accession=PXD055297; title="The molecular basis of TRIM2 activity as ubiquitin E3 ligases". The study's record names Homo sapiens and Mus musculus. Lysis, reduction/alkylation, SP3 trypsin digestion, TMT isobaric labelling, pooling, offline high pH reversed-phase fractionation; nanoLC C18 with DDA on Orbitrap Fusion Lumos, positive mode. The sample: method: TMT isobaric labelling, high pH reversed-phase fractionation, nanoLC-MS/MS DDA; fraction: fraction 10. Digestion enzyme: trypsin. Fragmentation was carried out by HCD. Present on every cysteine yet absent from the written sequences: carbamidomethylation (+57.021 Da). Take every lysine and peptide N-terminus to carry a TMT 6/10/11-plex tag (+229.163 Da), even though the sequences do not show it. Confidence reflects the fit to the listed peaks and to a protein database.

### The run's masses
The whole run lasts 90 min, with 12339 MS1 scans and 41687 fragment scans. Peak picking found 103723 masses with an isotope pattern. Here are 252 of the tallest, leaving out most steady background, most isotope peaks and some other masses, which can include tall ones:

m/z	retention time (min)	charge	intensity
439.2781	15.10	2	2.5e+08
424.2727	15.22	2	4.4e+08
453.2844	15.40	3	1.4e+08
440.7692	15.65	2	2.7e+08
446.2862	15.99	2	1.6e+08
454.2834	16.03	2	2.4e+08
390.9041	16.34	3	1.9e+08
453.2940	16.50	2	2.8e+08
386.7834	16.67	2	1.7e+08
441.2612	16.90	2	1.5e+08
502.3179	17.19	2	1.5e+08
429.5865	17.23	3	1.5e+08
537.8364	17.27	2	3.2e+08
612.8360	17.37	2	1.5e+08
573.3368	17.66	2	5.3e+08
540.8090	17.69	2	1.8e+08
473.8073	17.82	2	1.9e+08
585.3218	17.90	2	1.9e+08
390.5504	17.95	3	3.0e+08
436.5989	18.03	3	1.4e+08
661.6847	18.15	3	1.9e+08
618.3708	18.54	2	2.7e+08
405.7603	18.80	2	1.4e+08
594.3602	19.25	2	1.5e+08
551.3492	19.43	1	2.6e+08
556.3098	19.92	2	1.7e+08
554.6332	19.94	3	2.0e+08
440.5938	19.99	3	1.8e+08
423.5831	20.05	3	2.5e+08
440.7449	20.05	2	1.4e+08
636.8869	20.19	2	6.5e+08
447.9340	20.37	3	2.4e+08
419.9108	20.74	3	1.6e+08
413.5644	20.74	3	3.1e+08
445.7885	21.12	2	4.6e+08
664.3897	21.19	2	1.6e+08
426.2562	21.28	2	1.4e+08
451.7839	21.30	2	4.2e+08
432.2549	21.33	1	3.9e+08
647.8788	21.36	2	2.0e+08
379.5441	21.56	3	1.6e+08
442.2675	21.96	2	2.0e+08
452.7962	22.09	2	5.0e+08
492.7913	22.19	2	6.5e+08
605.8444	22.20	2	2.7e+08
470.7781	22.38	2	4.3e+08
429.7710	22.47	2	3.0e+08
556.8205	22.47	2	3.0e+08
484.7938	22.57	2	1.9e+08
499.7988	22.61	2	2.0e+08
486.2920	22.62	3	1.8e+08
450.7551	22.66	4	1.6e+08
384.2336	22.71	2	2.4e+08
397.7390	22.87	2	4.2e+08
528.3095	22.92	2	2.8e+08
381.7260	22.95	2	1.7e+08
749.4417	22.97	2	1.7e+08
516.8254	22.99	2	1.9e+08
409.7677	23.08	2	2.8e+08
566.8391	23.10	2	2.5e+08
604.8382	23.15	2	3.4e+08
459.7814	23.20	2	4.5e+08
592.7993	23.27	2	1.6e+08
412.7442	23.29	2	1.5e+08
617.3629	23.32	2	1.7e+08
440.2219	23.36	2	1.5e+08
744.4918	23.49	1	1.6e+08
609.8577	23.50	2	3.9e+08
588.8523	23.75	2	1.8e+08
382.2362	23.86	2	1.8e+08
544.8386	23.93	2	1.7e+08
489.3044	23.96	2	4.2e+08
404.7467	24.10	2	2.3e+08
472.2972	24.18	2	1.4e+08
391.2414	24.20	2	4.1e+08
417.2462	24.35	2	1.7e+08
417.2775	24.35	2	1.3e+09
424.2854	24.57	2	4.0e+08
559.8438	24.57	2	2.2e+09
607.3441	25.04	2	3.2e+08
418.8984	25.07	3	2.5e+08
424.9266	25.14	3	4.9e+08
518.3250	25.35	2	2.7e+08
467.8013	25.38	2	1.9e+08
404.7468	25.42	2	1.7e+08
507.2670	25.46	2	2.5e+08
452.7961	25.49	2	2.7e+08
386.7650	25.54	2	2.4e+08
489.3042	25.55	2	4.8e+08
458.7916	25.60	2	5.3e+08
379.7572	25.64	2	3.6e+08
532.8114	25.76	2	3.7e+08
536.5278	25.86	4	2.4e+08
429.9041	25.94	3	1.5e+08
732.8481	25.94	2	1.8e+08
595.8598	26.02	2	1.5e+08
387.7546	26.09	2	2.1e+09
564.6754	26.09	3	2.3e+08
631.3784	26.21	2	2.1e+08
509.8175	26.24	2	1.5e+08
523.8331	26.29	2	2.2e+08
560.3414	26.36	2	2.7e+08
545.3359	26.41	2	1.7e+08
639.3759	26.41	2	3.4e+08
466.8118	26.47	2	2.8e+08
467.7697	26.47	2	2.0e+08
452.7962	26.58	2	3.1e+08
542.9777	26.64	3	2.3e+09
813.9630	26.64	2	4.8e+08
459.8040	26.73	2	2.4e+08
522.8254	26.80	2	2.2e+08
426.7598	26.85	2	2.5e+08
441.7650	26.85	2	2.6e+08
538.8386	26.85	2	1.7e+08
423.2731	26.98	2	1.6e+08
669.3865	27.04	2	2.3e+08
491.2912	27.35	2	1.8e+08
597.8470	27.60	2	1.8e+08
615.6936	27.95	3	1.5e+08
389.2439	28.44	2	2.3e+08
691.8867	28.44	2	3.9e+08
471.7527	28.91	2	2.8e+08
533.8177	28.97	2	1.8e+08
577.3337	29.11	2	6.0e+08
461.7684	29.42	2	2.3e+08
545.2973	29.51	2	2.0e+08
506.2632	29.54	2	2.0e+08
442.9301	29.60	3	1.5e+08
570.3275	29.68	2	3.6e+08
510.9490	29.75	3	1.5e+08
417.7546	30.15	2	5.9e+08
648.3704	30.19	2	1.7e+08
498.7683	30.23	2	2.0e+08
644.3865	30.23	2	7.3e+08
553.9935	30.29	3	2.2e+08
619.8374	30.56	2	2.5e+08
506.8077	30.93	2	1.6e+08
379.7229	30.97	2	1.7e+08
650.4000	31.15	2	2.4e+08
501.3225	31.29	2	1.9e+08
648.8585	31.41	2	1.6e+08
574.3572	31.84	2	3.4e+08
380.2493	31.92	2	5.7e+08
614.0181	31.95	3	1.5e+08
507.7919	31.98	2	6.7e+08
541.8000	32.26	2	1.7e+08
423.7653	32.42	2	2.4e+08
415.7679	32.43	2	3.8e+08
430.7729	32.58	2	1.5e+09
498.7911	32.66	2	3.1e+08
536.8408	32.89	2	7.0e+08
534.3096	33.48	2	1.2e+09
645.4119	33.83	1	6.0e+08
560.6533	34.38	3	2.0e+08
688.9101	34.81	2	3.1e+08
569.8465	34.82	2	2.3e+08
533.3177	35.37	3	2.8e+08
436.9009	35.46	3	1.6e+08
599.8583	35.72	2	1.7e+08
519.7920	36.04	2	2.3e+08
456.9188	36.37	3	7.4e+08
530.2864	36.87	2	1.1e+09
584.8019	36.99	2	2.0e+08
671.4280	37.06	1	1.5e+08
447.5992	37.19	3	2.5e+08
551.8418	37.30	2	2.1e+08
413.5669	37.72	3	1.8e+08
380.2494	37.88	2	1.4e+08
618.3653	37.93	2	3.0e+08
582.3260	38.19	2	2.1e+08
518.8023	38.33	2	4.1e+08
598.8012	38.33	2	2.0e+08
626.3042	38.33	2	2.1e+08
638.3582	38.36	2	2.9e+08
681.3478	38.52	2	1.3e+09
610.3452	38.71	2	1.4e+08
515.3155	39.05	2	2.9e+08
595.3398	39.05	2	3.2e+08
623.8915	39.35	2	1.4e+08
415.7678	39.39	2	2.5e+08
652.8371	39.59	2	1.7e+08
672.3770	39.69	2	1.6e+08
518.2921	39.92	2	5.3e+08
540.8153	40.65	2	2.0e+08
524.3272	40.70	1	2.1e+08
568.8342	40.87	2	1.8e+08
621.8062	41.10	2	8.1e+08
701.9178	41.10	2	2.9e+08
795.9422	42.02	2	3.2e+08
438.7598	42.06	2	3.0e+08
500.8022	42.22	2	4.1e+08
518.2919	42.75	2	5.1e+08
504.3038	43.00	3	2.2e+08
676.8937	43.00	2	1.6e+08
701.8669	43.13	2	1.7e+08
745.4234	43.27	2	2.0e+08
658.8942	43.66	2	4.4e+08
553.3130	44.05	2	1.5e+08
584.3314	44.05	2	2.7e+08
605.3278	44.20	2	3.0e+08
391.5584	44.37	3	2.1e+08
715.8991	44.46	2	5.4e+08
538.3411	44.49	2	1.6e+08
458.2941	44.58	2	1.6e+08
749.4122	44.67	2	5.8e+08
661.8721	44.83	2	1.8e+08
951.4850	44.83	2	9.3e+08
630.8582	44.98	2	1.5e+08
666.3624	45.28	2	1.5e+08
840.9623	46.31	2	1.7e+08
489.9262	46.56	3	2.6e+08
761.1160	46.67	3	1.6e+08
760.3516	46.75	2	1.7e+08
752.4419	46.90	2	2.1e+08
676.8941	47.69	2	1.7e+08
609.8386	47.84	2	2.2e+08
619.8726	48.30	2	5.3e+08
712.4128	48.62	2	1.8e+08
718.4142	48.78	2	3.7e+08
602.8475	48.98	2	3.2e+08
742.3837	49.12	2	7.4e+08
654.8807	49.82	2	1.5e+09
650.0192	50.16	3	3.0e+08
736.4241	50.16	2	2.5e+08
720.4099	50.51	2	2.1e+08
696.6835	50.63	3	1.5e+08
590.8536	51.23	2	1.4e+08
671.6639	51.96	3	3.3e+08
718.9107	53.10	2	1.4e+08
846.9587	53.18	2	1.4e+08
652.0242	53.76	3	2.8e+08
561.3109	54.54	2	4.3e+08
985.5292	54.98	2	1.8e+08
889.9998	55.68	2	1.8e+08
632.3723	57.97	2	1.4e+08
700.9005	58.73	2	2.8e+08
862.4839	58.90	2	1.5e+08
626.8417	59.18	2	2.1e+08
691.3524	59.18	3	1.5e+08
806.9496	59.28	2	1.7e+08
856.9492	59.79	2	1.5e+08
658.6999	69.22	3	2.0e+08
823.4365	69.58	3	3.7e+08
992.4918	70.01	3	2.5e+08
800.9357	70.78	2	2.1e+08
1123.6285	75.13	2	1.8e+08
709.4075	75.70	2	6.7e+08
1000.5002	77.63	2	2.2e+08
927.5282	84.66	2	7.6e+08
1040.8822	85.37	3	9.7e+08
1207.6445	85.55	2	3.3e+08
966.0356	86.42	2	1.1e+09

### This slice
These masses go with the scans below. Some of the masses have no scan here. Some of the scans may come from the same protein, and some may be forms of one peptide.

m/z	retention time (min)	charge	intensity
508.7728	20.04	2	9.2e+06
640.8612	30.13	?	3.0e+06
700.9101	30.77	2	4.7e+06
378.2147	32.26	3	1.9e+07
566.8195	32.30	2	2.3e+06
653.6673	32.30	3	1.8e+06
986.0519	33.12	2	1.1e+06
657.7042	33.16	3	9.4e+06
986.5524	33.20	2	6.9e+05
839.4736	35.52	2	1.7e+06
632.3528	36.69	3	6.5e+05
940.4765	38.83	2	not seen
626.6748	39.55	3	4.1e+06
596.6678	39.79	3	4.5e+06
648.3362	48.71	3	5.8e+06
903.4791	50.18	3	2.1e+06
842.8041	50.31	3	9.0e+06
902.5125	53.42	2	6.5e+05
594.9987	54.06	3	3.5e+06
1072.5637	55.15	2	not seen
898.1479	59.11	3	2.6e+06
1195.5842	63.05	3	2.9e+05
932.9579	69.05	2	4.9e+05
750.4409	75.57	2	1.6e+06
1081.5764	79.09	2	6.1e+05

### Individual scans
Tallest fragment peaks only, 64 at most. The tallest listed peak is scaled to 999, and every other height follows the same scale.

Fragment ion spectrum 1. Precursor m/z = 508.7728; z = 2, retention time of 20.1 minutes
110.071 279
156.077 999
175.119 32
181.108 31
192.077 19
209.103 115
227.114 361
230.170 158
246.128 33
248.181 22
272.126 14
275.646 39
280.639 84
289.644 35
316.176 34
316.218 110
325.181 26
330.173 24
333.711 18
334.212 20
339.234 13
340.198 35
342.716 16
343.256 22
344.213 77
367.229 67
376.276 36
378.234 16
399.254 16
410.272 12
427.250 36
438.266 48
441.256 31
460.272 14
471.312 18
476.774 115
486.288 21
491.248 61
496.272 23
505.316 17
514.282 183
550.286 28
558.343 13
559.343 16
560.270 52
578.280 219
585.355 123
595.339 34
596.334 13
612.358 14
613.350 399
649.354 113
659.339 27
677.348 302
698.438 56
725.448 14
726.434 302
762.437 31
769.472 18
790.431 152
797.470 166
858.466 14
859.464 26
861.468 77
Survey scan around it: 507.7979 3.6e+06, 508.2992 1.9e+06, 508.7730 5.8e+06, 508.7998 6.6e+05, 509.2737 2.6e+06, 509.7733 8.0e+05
Best candidate: NM[Oxidation]SVIAH
Confidence: 0.99
Also possible: none in contention
From: Elongation factor 2 (Eef2, P58252)
Identified fragments: y1 = 156.077; b4-CH4SO = 613.350; y2 = 227.114; b4 = 677.348; b5-CH4SO = 726.434; imm(H) = 110.071; b3 = 578.280; b3-CH4SO = 514.282; b6-CH4SO = 797.470; tag ion = 230.170; b5 = 790.431; y2-H2O = 209.103; parent-CH4SO^2 = 476.774; a4 = 649.354; a1 = 316.218; b6 = 861.468; b1 = 344.213; b2 = 491.248; b3-H2O = 560.270; b2-CH4SO = 427.250; y3 = 340.198; a5 = 762.437; a3 = 550.286; b4-H2O = 659.339

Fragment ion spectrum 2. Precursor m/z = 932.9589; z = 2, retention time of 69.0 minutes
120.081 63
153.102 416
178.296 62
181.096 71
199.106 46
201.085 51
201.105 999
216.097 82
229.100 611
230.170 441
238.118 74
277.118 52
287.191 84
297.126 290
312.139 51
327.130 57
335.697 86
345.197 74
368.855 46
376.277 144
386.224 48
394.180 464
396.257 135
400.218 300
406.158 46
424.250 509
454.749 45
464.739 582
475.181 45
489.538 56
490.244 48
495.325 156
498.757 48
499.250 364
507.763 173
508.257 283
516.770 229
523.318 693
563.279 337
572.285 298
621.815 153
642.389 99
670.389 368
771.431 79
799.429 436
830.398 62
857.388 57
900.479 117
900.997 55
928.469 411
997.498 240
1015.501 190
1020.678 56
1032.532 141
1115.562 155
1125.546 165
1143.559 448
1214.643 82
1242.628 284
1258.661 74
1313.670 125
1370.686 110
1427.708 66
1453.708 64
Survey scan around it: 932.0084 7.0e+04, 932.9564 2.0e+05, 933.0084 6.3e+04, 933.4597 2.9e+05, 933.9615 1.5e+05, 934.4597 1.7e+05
Best candidate: GHVFEESQVAGTPMF
Confidence: 0.99
Also possible: none in contention
From: Elongation factor 2 (Eef2, P58252)
Identified fragments: internal-PM-CO = 201.105; b3 = 523.318; internal-PM = 229.100; b2 = 424.250; y3 = 394.180; b8 = 1143.559; tag ion = 230.170; b5 = 799.429; b6 = 928.469; b4 = 670.389; b7-H2O^2 = 499.250; b8-H2O^2 = 563.279; b8^2 = 572.285; y2 = 297.126; b9 = 1242.628; b7^2 = 508.257; b7-H2O = 997.498; b7 = 1015.501; b8-H2O = 1125.546; a3 = 495.325; a8 = 1115.562; b9^2 = 621.815; a2 = 396.257; b10 = 1313.670; a6 = 900.479; b11 = 1370.686; a4 = 642.389; b1 = 287.191; internal-SQ = 216.097; a5 = 771.431; internal-TP-H2O = 181.096; imm(F) = 120.081; internal-FE = 277.118; internal-TP = 199.106; internal-FEE = 406.158

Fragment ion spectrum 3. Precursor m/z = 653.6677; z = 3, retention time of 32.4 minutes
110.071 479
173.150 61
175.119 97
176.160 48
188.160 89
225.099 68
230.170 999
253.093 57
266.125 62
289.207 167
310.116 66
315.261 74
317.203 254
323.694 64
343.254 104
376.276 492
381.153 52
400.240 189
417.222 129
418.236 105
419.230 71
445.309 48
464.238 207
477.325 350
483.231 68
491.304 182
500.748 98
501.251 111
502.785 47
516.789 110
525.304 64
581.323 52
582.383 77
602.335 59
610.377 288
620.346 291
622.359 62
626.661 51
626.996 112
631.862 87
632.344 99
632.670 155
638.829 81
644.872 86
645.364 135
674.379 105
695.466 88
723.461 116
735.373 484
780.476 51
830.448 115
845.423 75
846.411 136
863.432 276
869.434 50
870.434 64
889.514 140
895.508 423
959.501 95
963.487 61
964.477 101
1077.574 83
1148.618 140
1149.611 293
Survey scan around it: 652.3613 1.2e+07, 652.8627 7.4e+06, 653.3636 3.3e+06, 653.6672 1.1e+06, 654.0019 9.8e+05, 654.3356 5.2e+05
Best candidate: SM[Oxidation]PLIGDHQDEDK
Confidence: 0.99
Also possible: none in contention
From: Synapsin-1 (Syn1, O88935)
Identified fragments: tag ion = 230.170; y1 = 376.276; y4 = 735.373; imm(H) = 110.071; b7-CH4SO = 895.508; y3 = 620.346; b4-CH4SO = 610.377; y5 = 863.432; b1 = 317.203; b2 = 464.238; b2-CH4SO = 400.240; y2 = 491.304; a1 = 289.207; y5-NH3 = 846.411; b5-CH4SO = 723.461; y6^2 isotope = 501.251; b4 = 674.379; y6^2 = 500.748; b7 = 959.501; y5-H2O = 845.423; internal-GDH = 310.116; y3-H2O = 602.335; internal-DHQ = 381.153

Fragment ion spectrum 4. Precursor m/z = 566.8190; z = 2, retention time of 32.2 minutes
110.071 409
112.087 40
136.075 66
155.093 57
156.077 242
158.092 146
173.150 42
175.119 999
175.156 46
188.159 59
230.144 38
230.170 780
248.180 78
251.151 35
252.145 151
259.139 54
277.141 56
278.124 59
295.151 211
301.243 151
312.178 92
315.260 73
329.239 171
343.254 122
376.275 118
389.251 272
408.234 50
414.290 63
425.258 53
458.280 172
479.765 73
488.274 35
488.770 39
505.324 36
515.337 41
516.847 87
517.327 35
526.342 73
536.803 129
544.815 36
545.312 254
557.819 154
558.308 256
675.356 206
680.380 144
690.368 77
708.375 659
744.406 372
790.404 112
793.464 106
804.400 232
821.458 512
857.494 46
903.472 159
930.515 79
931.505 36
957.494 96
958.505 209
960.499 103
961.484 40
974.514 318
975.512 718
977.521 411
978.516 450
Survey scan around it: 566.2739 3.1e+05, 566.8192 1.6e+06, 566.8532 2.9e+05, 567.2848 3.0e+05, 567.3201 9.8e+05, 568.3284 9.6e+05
Best candidate: VESYIHR
Confidence: 0.99
Also possible: none in contention
From: Nucleolar RNA helicase 2 (Ddx21, Q9JIK5) (or a close relative)
Identified fragments: y1 = 175.119; tag ion = 230.170; b4 = 708.375; b5 = 821.458; imm(H) = 110.071; parent-NH3^2 = 558.308; b3 = 545.312; y6 = 804.400; y2-NH3 = 295.151; y5 = 675.356; b2 = 458.280; b1 = 329.239; parent-H2O^2 = 557.819; a1 = 301.243; y1-NH3 = 158.092; a4 = 680.380; a5 = 793.464; y2 = 312.178; b4-H2O = 690.368; b6^2 = 479.765; imm(Y) = 136.075; y3 = 425.258; y3-NH3 = 408.234; imm(R-NH3) = 112.087; internal-IH = 251.151

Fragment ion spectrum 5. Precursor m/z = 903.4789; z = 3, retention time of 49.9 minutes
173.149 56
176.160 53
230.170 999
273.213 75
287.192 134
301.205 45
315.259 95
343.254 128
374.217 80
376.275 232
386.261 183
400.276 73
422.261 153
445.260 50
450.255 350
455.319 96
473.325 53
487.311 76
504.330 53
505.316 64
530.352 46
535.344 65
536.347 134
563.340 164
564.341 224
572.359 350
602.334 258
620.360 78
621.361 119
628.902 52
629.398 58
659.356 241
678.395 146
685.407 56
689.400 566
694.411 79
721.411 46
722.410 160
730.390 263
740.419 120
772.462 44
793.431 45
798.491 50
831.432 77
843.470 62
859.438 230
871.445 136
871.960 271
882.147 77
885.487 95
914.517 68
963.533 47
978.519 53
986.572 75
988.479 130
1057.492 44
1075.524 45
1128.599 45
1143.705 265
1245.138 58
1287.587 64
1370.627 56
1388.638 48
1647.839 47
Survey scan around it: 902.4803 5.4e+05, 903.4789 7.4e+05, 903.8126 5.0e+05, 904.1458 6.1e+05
Best candidate: LGSDGAEESM[Oxidation]ETLPKPSEK
Confidence: 0.99
Also possible: none in contention
From: Nucleolar RNA helicase 2 (Ddx21, Q9JIK5)
Identified fragments: tag ion = 230.170; y4 = 689.400; y6^2 = 572.359; y6 = 1143.705; b6 = 730.390; b4 = 602.334; b5 = 659.356; y1 = 376.275; b7 = 859.438; b8 = 988.479; b1 = 343.254; a1 = 315.259; parent-CH4SO^3 = 882.147; b3 = 487.311; b2 = 400.276; b11-CH4SO = 1287.587; y2 = 505.316; y7^2 = 628.902; b12-CH4SO = 1388.638; b9 = 1075.524; b9-H2O = 1057.492

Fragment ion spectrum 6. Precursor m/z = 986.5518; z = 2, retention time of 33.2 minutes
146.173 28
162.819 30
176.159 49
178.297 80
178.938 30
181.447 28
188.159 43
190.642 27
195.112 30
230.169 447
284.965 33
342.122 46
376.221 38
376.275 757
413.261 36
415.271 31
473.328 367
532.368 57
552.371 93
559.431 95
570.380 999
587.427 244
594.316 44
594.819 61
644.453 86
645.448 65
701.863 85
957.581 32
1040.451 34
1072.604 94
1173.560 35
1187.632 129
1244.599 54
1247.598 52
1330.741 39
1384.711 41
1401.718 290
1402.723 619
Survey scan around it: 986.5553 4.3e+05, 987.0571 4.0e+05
Best candidate: KGPSEDDVDPPK with an M+1 precursor
Confidence: 0.99
Also possible: none in contention
From: Nucleolar RNA helicase 2 (Ddx21, Q9JIK5)
Identified fragments: y3 = 570.380; y1 = 376.275; b9 isotope = 1402.723; tag ion = 230.169; y2 = 473.328; b9 = 1401.718; b1 = 587.427; b7 = 1187.632; a1 = 559.431; b6 = 1072.604; y3-H2O = 552.371; b2 = 644.453; b7^2 isotope = 594.819; b7^2 = 594.316; b9-NH3 = 1384.711; b5 = 957.581; internal-PP = 195.112

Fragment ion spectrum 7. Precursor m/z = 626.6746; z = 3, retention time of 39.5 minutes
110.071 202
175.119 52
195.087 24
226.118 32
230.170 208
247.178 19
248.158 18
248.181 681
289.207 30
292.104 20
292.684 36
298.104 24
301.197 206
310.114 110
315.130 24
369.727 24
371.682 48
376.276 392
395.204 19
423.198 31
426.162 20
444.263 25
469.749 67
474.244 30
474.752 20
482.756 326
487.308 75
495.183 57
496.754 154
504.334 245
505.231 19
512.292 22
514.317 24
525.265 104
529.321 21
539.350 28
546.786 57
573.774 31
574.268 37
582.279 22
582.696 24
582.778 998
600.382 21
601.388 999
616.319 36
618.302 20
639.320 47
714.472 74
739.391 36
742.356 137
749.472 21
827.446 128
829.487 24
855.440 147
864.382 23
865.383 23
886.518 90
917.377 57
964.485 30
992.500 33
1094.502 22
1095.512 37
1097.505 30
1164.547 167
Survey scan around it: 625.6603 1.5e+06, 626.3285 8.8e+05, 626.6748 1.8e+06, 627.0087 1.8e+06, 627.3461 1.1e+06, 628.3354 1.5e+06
Best candidate: Q[Ammonia-loss]DAQSLHGDIPQK
Confidence: 0.35
Also possible: QDAQ[Ammonia-loss]SLHGDIPQK, 0.35; something else, 0.30
From: Nucleolar RNA helicase 2 (Ddx21, Q9JIK5), if the peptide is right
Identified fragments, assuming the first: y3 = 601.388; b9^2 = 582.778; y1 = 376.276; y2 = 504.334; tag ion = 230.170; y3^2 = 301.197; imm(H) = 110.071; b9 = 1164.547; b7^2 = 496.754; b6 = 855.440; b5 = 742.356; a6 = 827.446; internal-HGD = 310.114; b8^2 = 525.265; y6 = 886.518; y2-NH3 = 487.308; y4 = 714.472; b10^2 = 639.320; b9-NH3^2 = 574.268; y3-NH3^2 = 292.684; b7 = 992.500; internal-PQ = 226.118; internal-LHGD = 423.198; b9-H2O^2 = 573.774; internal-DAQ = 315.130; internal-HG = 195.087; y7^2 = 512.292; internal-SLHG = 395.204

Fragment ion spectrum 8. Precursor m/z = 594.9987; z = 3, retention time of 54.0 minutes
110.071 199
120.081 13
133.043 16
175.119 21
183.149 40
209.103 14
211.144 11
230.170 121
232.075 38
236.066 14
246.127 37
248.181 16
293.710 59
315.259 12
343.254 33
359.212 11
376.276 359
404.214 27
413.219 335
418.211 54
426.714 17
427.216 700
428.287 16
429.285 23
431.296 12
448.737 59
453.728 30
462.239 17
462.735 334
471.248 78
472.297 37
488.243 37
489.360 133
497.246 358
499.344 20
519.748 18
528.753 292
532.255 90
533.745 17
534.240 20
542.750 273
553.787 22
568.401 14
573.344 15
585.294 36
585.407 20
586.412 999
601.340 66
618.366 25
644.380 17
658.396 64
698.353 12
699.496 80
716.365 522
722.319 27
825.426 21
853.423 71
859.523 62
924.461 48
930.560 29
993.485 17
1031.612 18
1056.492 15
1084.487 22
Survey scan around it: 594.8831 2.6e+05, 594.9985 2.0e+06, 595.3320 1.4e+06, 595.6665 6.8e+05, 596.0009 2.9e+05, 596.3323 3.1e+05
Best candidate: LEEDHACIPIK
Confidence: 0.99
Also possible: none in contention
From: Elongation factor 2 (Eef2, P58252)
Identified fragments: y3 = 586.412; b5^2 = 427.216; b4 = 716.365; y1 = 376.276; b6^2 = 462.735; b7^2 = 542.750; imm(H) = 110.071; y2 = 489.360; tag ion = 230.170; y4 = 699.496; b5 = 853.423; b3 = 601.340; y5 = 859.523; y3^2 = 293.710; b5-H2O^2 = 418.211; b6 = 924.461; internal-IP-CO = 183.149; internal-AC = 232.075; b2 = 472.297; b1 = 343.254; b6-H2O^2 = 453.728; y6 = 930.560; b7 = 1084.487; a5 = 825.426; b7-H2O^2 = 533.745; imm(C(cam)) = 133.043; a7 = 1056.492; a3 = 573.344; y3-H2O = 568.401; internal-HA = 209.103; b4-H2O = 698.353; a1 = 315.259; internal-IP = 211.144

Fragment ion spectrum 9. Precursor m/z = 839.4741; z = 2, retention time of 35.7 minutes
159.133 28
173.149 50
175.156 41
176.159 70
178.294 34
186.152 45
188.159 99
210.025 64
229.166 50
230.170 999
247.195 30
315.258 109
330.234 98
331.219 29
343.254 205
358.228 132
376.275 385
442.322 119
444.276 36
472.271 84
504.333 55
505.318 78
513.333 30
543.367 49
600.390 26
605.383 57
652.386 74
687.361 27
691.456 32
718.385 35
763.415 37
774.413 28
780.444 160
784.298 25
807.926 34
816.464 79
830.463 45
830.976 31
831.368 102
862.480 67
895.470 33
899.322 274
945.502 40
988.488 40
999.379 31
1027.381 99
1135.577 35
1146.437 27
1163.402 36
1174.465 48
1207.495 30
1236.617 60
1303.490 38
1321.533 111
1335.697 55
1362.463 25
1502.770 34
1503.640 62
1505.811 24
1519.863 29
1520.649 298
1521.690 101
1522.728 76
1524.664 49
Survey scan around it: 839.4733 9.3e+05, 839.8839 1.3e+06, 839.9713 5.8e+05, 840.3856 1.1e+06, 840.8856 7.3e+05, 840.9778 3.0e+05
Best candidate: IVTGTDEQTQK
Confidence: 0.99
Also possible: none in contention
From: Importin subunit alpha-1 (Kpna2, P52293)
Identified fragments: tag ion = 230.170; y1 = 376.275; b1 = 343.254; b2 = 442.322; a1 = 315.258; b6 = 816.464; y5 = 862.480; y9 = 1236.617; y3 = 605.383; y10 = 1335.697; y2 = 504.333; b3 = 543.367; parent-H2O^2 = 830.463; b7 = 945.502; y8 = 1135.577; b4 = 600.390

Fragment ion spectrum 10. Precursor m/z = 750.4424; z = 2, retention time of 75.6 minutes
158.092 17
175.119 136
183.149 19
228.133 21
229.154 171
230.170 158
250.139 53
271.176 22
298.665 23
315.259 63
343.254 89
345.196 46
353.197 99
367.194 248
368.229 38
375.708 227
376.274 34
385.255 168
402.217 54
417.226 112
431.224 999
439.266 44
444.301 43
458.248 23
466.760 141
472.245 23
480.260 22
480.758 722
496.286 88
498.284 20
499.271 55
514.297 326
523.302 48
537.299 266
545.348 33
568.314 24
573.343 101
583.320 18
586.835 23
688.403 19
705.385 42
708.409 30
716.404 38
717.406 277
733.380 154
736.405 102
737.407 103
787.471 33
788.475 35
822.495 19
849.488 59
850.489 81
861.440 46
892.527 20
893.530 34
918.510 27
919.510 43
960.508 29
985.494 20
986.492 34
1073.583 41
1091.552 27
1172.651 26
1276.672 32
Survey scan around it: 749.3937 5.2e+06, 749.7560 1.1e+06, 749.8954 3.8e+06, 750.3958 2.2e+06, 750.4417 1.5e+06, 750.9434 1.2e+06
Best candidate: DGPPHQVLVVPL
Confidence: 0.99
Also possible: none in contention
From: Pre-rRNA-processing protein TSR1 homolog (Tsr1, Q5SWD9)
Identified fragments: b6^2 = 431.224; b7^2 = 480.758; b8^2 = 537.299; y2 = 229.154; tag ion = 230.170; b5 = 733.380; b3 = 499.271; b2 = 402.217; b1 = 345.196; b6 = 861.440; a5 = 705.385; b8 = 1073.583; b7 = 960.508; b9 = 1172.651; b7-NH3^2 = 472.245; b9^2 = 586.835; internal-QV = 228.133

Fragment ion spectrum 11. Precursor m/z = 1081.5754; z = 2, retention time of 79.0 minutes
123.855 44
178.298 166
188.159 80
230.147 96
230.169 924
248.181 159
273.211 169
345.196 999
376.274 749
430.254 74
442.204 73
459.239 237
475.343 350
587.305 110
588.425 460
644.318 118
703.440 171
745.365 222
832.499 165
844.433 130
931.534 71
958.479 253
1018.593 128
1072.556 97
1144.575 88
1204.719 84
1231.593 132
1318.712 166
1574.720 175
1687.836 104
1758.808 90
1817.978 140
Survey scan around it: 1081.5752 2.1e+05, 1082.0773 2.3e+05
Best candidate: N[Deamidated]NQGTVNWSVEDIVK
Confidence: 0.98
Also possible: none in contention
From: Importin subunit alpha-1 (Kpna2, P52293)
Identified fragments: b1 = 345.196; tag ion = 230.169; y1 = 376.274; y3 = 588.425; y2 = 475.343; b7 = 958.479; b2 = 459.239; b5 = 745.365; b12 = 1574.720; y9 = 1318.712; y5 = 832.499; y14 = 1817.978; b9 = 1231.593; b6 = 844.433; y7 = 1018.593; b4 = 644.318; b3 = 587.305; parent-H2O^2 = 1072.556

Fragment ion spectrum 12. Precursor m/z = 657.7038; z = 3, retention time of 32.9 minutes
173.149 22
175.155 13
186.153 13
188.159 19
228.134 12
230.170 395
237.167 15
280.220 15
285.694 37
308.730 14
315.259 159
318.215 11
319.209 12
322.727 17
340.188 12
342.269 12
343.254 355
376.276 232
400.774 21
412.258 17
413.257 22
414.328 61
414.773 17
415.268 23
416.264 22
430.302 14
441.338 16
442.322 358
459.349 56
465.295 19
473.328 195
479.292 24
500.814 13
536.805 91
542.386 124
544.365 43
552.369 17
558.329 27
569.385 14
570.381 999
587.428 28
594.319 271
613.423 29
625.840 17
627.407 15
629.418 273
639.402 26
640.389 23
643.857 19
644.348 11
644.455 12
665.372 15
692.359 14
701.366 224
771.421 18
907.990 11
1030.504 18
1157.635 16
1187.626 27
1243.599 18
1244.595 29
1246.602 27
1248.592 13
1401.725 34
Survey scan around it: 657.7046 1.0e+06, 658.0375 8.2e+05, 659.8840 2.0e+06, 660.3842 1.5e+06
Best candidate: KGPSEDDVDPPK
Confidence: 0.99
Also possible: none in contention
From: Nucleolar RNA helicase 2 (Ddx21, Q9JIK5)
Identified fragments: y3 = 570.381; tag ion = 230.170; b7^2 = 594.319; y1 = 376.276; b9^2 = 701.366; y2 = 473.328; b6^2 = 536.805; y3^2 = 285.694; b9 = 1401.725; b1 = 587.428; b7 = 1187.626; b5^2 = 479.292; b8^2 = 643.857; y3-H2O = 552.369; b4^2 = 414.773; b2^2 = 322.727; y2^2 = 237.167; b9-H2O^2 = 692.359; b2 = 644.455

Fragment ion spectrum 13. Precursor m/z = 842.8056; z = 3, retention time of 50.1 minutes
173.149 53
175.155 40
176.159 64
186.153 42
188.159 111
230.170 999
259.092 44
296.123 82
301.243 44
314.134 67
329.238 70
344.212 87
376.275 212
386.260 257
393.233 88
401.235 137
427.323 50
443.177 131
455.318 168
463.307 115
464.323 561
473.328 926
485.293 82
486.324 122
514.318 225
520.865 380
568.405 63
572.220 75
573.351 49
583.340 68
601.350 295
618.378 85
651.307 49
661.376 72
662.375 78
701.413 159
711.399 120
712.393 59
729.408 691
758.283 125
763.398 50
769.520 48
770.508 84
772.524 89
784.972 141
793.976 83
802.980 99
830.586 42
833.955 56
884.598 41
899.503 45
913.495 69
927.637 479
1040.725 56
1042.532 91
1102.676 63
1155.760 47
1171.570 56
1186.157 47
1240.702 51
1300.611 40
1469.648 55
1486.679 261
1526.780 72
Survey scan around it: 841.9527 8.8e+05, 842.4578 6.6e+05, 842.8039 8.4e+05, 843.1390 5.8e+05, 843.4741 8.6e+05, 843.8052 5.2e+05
Best candidate: NGLSQPSEEEADIPKPK
Confidence: 0.99
Also possible: none in contention
From: Nucleolar RNA helicase 2 (Ddx21, Q9JIK5)
Identified fragments: tag ion = 230.170; y2 = 473.328; b5 = 729.408; y4^2 = 464.323; y4 = 927.637; y5^2 = 520.865; b4 = 601.350; b12 = 1486.679; b3 = 514.318; y1 = 376.275; y2-H2O = 455.318; a5 = 701.413; b2 = 401.235; internal-PSEE = 443.177; a3 = 486.324; b5-H2O = 711.399; b8 = 1042.532; b1 = 344.212; internal-PSE-H2O = 296.123; internal-PSEEE = 572.220; b7 = 913.495; b4-H2O = 583.340; internal-PSE = 314.134; internal-IPK = 568.405; b9 = 1171.570; y5 = 1040.725; b12-NH3 = 1469.648; a4 = 573.351; y6 = 1155.760; y12^2 = 899.503; internal-EE = 259.092; y3 = 830.586; b10 = 1300.611

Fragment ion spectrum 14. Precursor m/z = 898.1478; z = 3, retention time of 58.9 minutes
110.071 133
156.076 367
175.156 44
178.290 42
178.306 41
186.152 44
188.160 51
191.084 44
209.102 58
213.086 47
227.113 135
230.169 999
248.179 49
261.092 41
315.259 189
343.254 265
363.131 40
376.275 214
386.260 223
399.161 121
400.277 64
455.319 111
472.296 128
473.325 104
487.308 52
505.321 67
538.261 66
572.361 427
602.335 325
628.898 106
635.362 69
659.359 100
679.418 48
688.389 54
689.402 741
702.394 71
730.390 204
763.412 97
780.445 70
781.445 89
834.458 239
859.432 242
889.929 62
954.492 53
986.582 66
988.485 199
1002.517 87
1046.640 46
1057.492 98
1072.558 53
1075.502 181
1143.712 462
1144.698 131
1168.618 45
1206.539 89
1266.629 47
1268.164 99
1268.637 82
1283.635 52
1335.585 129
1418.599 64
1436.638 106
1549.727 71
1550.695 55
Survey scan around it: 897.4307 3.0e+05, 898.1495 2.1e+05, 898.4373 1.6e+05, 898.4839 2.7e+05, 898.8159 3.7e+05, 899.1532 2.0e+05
Against scan 5, this peptide measures about 15.99 Da lighter. Shared peaks include scan 5's b8, b9, y1, y2, y4, y6, y6^2 and y7^2.
Best candidate: LGSDGAEESMETLPKPSEK
Confidence: 0.99
Also possible: none in contention
From: Nucleolar RNA helicase 2 (Ddx21, Q9JIK5)
Identified fragments: tag ion = 230.169; y4 = 689.402; y6 = 1143.712; y6^2 = 572.361; b4 = 602.335; b1 = 343.254; b7 = 859.432; y1 = 376.275; b6 = 730.390; b8 = 988.485; a1 = 315.259; b9 = 1075.502; b11 = 1335.585; internal-PK = 455.319; y7^2 = 628.898; b12 = 1436.638; b5 = 659.359; b9-H2O = 1057.492; b10 = 1206.539; b15^2 = 1002.517; b13 = 1549.727; a6 = 702.394; y2 = 505.321; b2 = 400.277; b3 = 487.308; y8^2 = 679.418; y5 = 1046.640; internal-ME = 261.092

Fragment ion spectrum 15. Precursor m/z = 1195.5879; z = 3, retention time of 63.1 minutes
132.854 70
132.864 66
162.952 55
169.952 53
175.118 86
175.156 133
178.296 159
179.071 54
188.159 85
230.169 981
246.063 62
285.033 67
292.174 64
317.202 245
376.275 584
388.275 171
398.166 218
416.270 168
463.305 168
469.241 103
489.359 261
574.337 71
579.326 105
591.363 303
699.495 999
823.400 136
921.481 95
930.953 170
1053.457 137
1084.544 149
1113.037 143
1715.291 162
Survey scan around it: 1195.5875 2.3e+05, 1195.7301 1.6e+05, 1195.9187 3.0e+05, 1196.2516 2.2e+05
Best candidate: SVYEDDDNEATGNKIDYIYNTDQSK
Confidence: 0.90
Also possible: none in contention
From: Adhesion G protein-coupled receptor L3 (Adgrl3, Q80TS3)
Identified fragments: tag ion = 230.169; y1 = 376.275; y3 = 591.363; b1 = 317.202; a2 = 388.275; b2 = 416.270; y2 = 463.305; y7 = 1084.544; b16^2 = 1113.037; b7 = 1053.457; b5 = 823.400; b3 = 579.326; y6 = 921.481; y3-NH3 = 574.337

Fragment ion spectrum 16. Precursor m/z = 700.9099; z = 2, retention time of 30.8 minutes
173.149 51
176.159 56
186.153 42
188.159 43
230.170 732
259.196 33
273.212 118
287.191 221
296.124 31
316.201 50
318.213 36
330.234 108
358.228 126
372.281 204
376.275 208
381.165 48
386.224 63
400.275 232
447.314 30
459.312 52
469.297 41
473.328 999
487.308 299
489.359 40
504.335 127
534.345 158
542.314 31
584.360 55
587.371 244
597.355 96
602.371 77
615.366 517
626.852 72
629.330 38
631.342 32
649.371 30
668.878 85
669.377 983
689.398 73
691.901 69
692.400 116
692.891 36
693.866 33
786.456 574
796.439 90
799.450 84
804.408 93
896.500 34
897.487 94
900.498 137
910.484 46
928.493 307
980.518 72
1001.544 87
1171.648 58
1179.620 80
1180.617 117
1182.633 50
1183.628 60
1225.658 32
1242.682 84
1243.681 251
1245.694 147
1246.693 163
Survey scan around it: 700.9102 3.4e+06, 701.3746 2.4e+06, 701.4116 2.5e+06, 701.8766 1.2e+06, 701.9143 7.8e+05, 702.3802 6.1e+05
Best candidate: GLSQPSEPK
Confidence: 0.99
Also possible: none in contention
From: Nucleolar RNA helicase 2 (Ddx21, Q9JIK5)
Identified fragments: y2 = 473.328; tag ion = 230.170; y5 = 786.456; b4 = 615.366; b7 = 928.493; b3 = 487.308; a4 = 587.371; b2 = 400.275; b1 = 287.191; y1 = 376.275; a2 = 372.281; a7 = 900.498; parent-NH3^2 = 692.400; b4-H2O = 597.355; y6-NH3 = 897.487; y7 = 1001.544; b6 = 799.450; y3 = 602.371; y4 = 689.398; parent-H2O^2 = 691.901; y3-H2O = 584.360; a3 = 459.312; b7-H2O = 910.484; b3-H2O = 469.297; y6-H2O = 896.500; a1 = 259.196

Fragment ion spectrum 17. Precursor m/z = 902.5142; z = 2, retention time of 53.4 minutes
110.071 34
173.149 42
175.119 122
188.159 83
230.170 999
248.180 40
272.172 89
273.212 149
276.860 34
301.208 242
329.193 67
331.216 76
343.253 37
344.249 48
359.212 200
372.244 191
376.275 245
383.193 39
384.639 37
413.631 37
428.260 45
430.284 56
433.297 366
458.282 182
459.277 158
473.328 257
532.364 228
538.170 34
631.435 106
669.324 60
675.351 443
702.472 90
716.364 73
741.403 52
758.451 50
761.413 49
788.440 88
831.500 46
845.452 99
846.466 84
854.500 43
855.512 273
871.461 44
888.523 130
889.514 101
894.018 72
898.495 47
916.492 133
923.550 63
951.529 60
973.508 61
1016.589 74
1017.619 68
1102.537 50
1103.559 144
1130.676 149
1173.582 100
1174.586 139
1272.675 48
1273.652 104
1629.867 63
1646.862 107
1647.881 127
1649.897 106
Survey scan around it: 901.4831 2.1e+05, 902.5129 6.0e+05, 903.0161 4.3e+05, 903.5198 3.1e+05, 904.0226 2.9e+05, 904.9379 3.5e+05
Best candidate: AASTDLGAGEAVVGK
Confidence: 0.99
Also possible: none in contention
From: R3H domain containing 1 (R3hdm1, E9Q9Q2)
Identified fragments: tag ion = 230.170; b5 = 675.351; y2 = 433.297; y1 = 376.275; b1 = 301.208; y3 = 532.364; b2 = 372.244; b3 = 459.277; a1 = 273.212; b11 isotope = 1174.586; b8 = 916.492; y7 = 888.523; y4 = 631.435; b11 = 1173.582; b7 = 845.452; y5 = 702.472; b6 = 788.440; y9 = 1016.589; parent-NH3^2 = 894.018; b9 = 973.508; b10 = 1102.537; a2 = 344.249; b12 = 1272.675; b8-H2O = 898.495; y6 = 831.500

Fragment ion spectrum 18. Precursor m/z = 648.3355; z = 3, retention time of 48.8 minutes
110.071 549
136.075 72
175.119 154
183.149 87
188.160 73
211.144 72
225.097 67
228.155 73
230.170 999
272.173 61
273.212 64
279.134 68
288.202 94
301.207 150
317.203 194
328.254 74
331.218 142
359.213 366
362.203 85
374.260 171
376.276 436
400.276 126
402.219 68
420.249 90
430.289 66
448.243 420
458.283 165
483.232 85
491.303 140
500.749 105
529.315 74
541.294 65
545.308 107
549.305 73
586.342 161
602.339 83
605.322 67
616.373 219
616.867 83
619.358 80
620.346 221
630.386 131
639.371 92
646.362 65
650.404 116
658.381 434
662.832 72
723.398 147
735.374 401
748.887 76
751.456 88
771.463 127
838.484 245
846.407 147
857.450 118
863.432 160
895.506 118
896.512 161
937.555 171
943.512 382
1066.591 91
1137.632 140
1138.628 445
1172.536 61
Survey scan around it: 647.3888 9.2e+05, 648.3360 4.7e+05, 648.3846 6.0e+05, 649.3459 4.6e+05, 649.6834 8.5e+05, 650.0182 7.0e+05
Relative to scan 3, this peptide measures about 16.00 Da lighter. Shared peaks include scan 3's b1, y1, y2, y3, y4, y5 and y6^2. Shifted by that mass: that scan's b2 to 448.243, b4 to 658.381, b7 to 943.512.
Best candidate: SMPLIGDHQDEDK
Confidence: 0.99
Also possible: none in contention
From: Synapsin-1 (Syn1, O88935)
Identified fragments: tag ion = 230.170; imm(H) = 110.071; y1 = 376.276; b4 = 658.381; b2 = 448.243; y4 = 735.374; b7 = 943.512; y3 = 620.346; b1 = 317.203; y5 = 863.432; y5-NH3 = 846.407; y2 = 491.303; a4 = 630.386; b5 = 771.463; y6^2 = 500.749; a2 = 420.249; y3-H2O = 602.339; y8 = 1172.536

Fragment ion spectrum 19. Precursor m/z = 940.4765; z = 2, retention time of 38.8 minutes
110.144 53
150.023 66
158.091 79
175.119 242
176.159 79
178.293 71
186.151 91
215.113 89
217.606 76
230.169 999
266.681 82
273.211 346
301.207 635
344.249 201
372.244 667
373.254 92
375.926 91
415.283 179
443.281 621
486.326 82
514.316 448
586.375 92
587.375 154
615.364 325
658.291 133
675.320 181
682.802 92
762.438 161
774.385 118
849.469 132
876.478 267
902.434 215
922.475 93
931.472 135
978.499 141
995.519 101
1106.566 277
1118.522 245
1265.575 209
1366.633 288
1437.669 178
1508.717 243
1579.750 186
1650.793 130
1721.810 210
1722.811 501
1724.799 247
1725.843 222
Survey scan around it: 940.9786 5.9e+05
Best candidate: AAAATFSEQVGGGSGGAGR
Confidence: 0.99
Also possible: none in contention
From: Synapsin-1 (Syn1, O88935)
Identified fragments: tag ion = 230.169; b2 = 372.244; b1 = 301.207; b3 = 443.281; b4 = 514.316; a1 = 273.211; b5 = 615.364; y15 = 1366.633; b9 = 1106.566; y13 = 1118.522; y17 = 1508.717; y1 = 175.119; y11 = 902.434; y14 = 1265.575; a2 = 344.249; y18 = 1579.750; y9 = 675.320; a3 = 415.283; y16 = 1437.669; b6 = 762.438; a5 = 587.375; b8 = 978.499; parent-H2O^2 = 931.472; y9-NH3 = 658.291; b7 = 849.469; y10 = 774.385; y2-NH3 = 215.113; a4 = 486.326; y1-NH3 = 158.091

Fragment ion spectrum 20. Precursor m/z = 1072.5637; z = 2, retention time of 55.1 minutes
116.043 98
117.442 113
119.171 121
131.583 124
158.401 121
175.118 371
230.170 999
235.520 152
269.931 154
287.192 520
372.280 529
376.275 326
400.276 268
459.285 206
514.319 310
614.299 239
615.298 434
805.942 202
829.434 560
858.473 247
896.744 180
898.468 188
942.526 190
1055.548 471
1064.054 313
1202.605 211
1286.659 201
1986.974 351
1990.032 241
Best candidate: GINSNNLESQLQATQAAR
Confidence: 0.90
Also possible: none in contention
From: Importin subunit alpha-1 (Kpna2, P52293)
Identified fragments: tag ion = 230.170; b6 = 829.434; a2 = 372.280; b1 = 287.192; y10-H2O = 1055.548; y1 = 175.118; parent-NH3^2 = 1064.054; b3 = 514.319; b2 = 400.276; y8 = 858.473; y11 = 1202.605; b10 = 1286.659; b7 = 942.526

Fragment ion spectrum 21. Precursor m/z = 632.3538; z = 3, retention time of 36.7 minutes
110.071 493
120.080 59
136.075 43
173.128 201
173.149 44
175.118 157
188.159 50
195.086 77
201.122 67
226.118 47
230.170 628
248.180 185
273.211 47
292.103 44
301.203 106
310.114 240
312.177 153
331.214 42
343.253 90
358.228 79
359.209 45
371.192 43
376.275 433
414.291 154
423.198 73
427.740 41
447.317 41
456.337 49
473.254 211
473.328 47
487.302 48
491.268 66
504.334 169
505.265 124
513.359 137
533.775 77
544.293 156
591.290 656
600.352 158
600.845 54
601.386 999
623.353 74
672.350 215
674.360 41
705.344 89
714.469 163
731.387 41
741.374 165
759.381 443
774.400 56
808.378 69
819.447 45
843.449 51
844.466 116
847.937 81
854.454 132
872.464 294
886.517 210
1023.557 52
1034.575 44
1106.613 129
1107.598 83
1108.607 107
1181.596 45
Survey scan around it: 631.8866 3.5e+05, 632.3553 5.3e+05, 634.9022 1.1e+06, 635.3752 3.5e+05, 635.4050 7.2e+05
Best candidate: QDAQSLHGDIPQK
Confidence: 0.90
Also possible: none in contention
From: Nucleolar RNA helicase 2 (Ddx21, Q9JIK5)
Identified fragments: y3 = 601.386; b9^2 = 591.290; tag ion = 230.170; imm(H) = 110.071; b5 = 759.381; y1 = 376.275; b6 = 872.464; internal-HGD = 310.114; b4 = 672.350; b2 = 473.254; y6 = 886.517; internal-SL-CO = 173.128; y2 = 504.334; b5-H2O = 741.374; y4 = 714.469; b3 = 544.293; b6-H2O = 854.454; b7^2 = 505.265; a6 = 844.466; b1 = 358.228; b8^2 = 533.775; internal-HG = 195.086; internal-LHGD = 423.198; internal-SL = 201.122; y2-NH3 = 487.302; internal-PQ = 226.118; a5 = 731.387

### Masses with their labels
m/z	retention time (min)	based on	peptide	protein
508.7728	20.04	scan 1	NM[Oxidation]SVIAH	Eef2
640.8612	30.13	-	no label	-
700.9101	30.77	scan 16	GLSQPSEPK	Ddx21
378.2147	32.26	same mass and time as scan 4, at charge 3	VESYIHR	Ddx21 (or a close relative)
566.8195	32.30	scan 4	VESYIHR	Ddx21 (or a close relative)
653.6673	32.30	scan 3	SM[Oxidation]PLIGDHQDEDK	Syn1
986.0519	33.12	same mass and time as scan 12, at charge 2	KGPSEDDVDPPK	Ddx21
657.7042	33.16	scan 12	KGPSEDDVDPPK	Ddx21
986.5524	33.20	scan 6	KGPSEDDVDPPK with an M+1 precursor	Ddx21
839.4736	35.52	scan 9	IVTGTDEQTQK	Kpna2
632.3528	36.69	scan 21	QDAQSLHGDIPQK	Ddx21
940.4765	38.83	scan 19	AAAATFSEQVGGGSGGAGR	Syn1
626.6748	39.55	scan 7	Q[Ammonia-loss]DAQSLHGDIPQK (only a guess)	Ddx21, if the peptide is right
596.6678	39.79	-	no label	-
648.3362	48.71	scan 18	SMPLIGDHQDEDK	Syn1
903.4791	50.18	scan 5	LGSDGAEESM[Oxidation]ETLPKPSEK	Ddx21
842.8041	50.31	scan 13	NGLSQPSEEEADIPKPK	Ddx21
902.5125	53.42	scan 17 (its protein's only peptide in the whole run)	AASTDLGAGEAVVGK	R3hdm1 (rests on one peptide)
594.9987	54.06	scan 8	LEEDHACIPIK	Eef2
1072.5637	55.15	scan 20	GINSNNLESQLQATQAAR	Kpna2
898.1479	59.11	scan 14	LGSDGAEESMETLPKPSEK	Ddx21
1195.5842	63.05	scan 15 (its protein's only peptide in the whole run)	SVYEDDDNEATGNKIDYIYNTDQSK	Adgrl3 (rests on one peptide)
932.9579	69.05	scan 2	GHVFEESQVAGTPMF	Eef2
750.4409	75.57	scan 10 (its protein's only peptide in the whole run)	DGPPHQVLVVPL	Tsr1 (rests on one peptide)
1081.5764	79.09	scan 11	N[Deamidated]NQGTVNWSVEDIVK	Kpna2

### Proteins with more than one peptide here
- Scans 1, 2 and 8: 3 peptides of Elongation factor 2 (Eef2, P58252). These scans cover residues 21-27, 561-571 and 768-782 of its 858 residues.
- Scans 3, 18 and 19: 2 peptides of Synapsin-1 (Syn1, O88935). These scans cover residues 90-108 and 391-403 of its 706 residues.
- Scans 4, 5, 6, 12, 13, 14, 16 and 21: 6 peptides of Nucleolar RNA helicase 2 (Ddx21, Q9JIK5). These scans cover residues 11-29, 61-72, 149-165, 224-232, 534-546 and 590-596 of its 851 residues. 1 of the peptides could also come from a close relative. Scan 7 may belong here too.
- Scans 9, 11 and 20: 3 peptides of Importin subunit alpha-1 (Kpna2, P52293). These scans cover residues 69-101 and 320-330 of its 529 residues.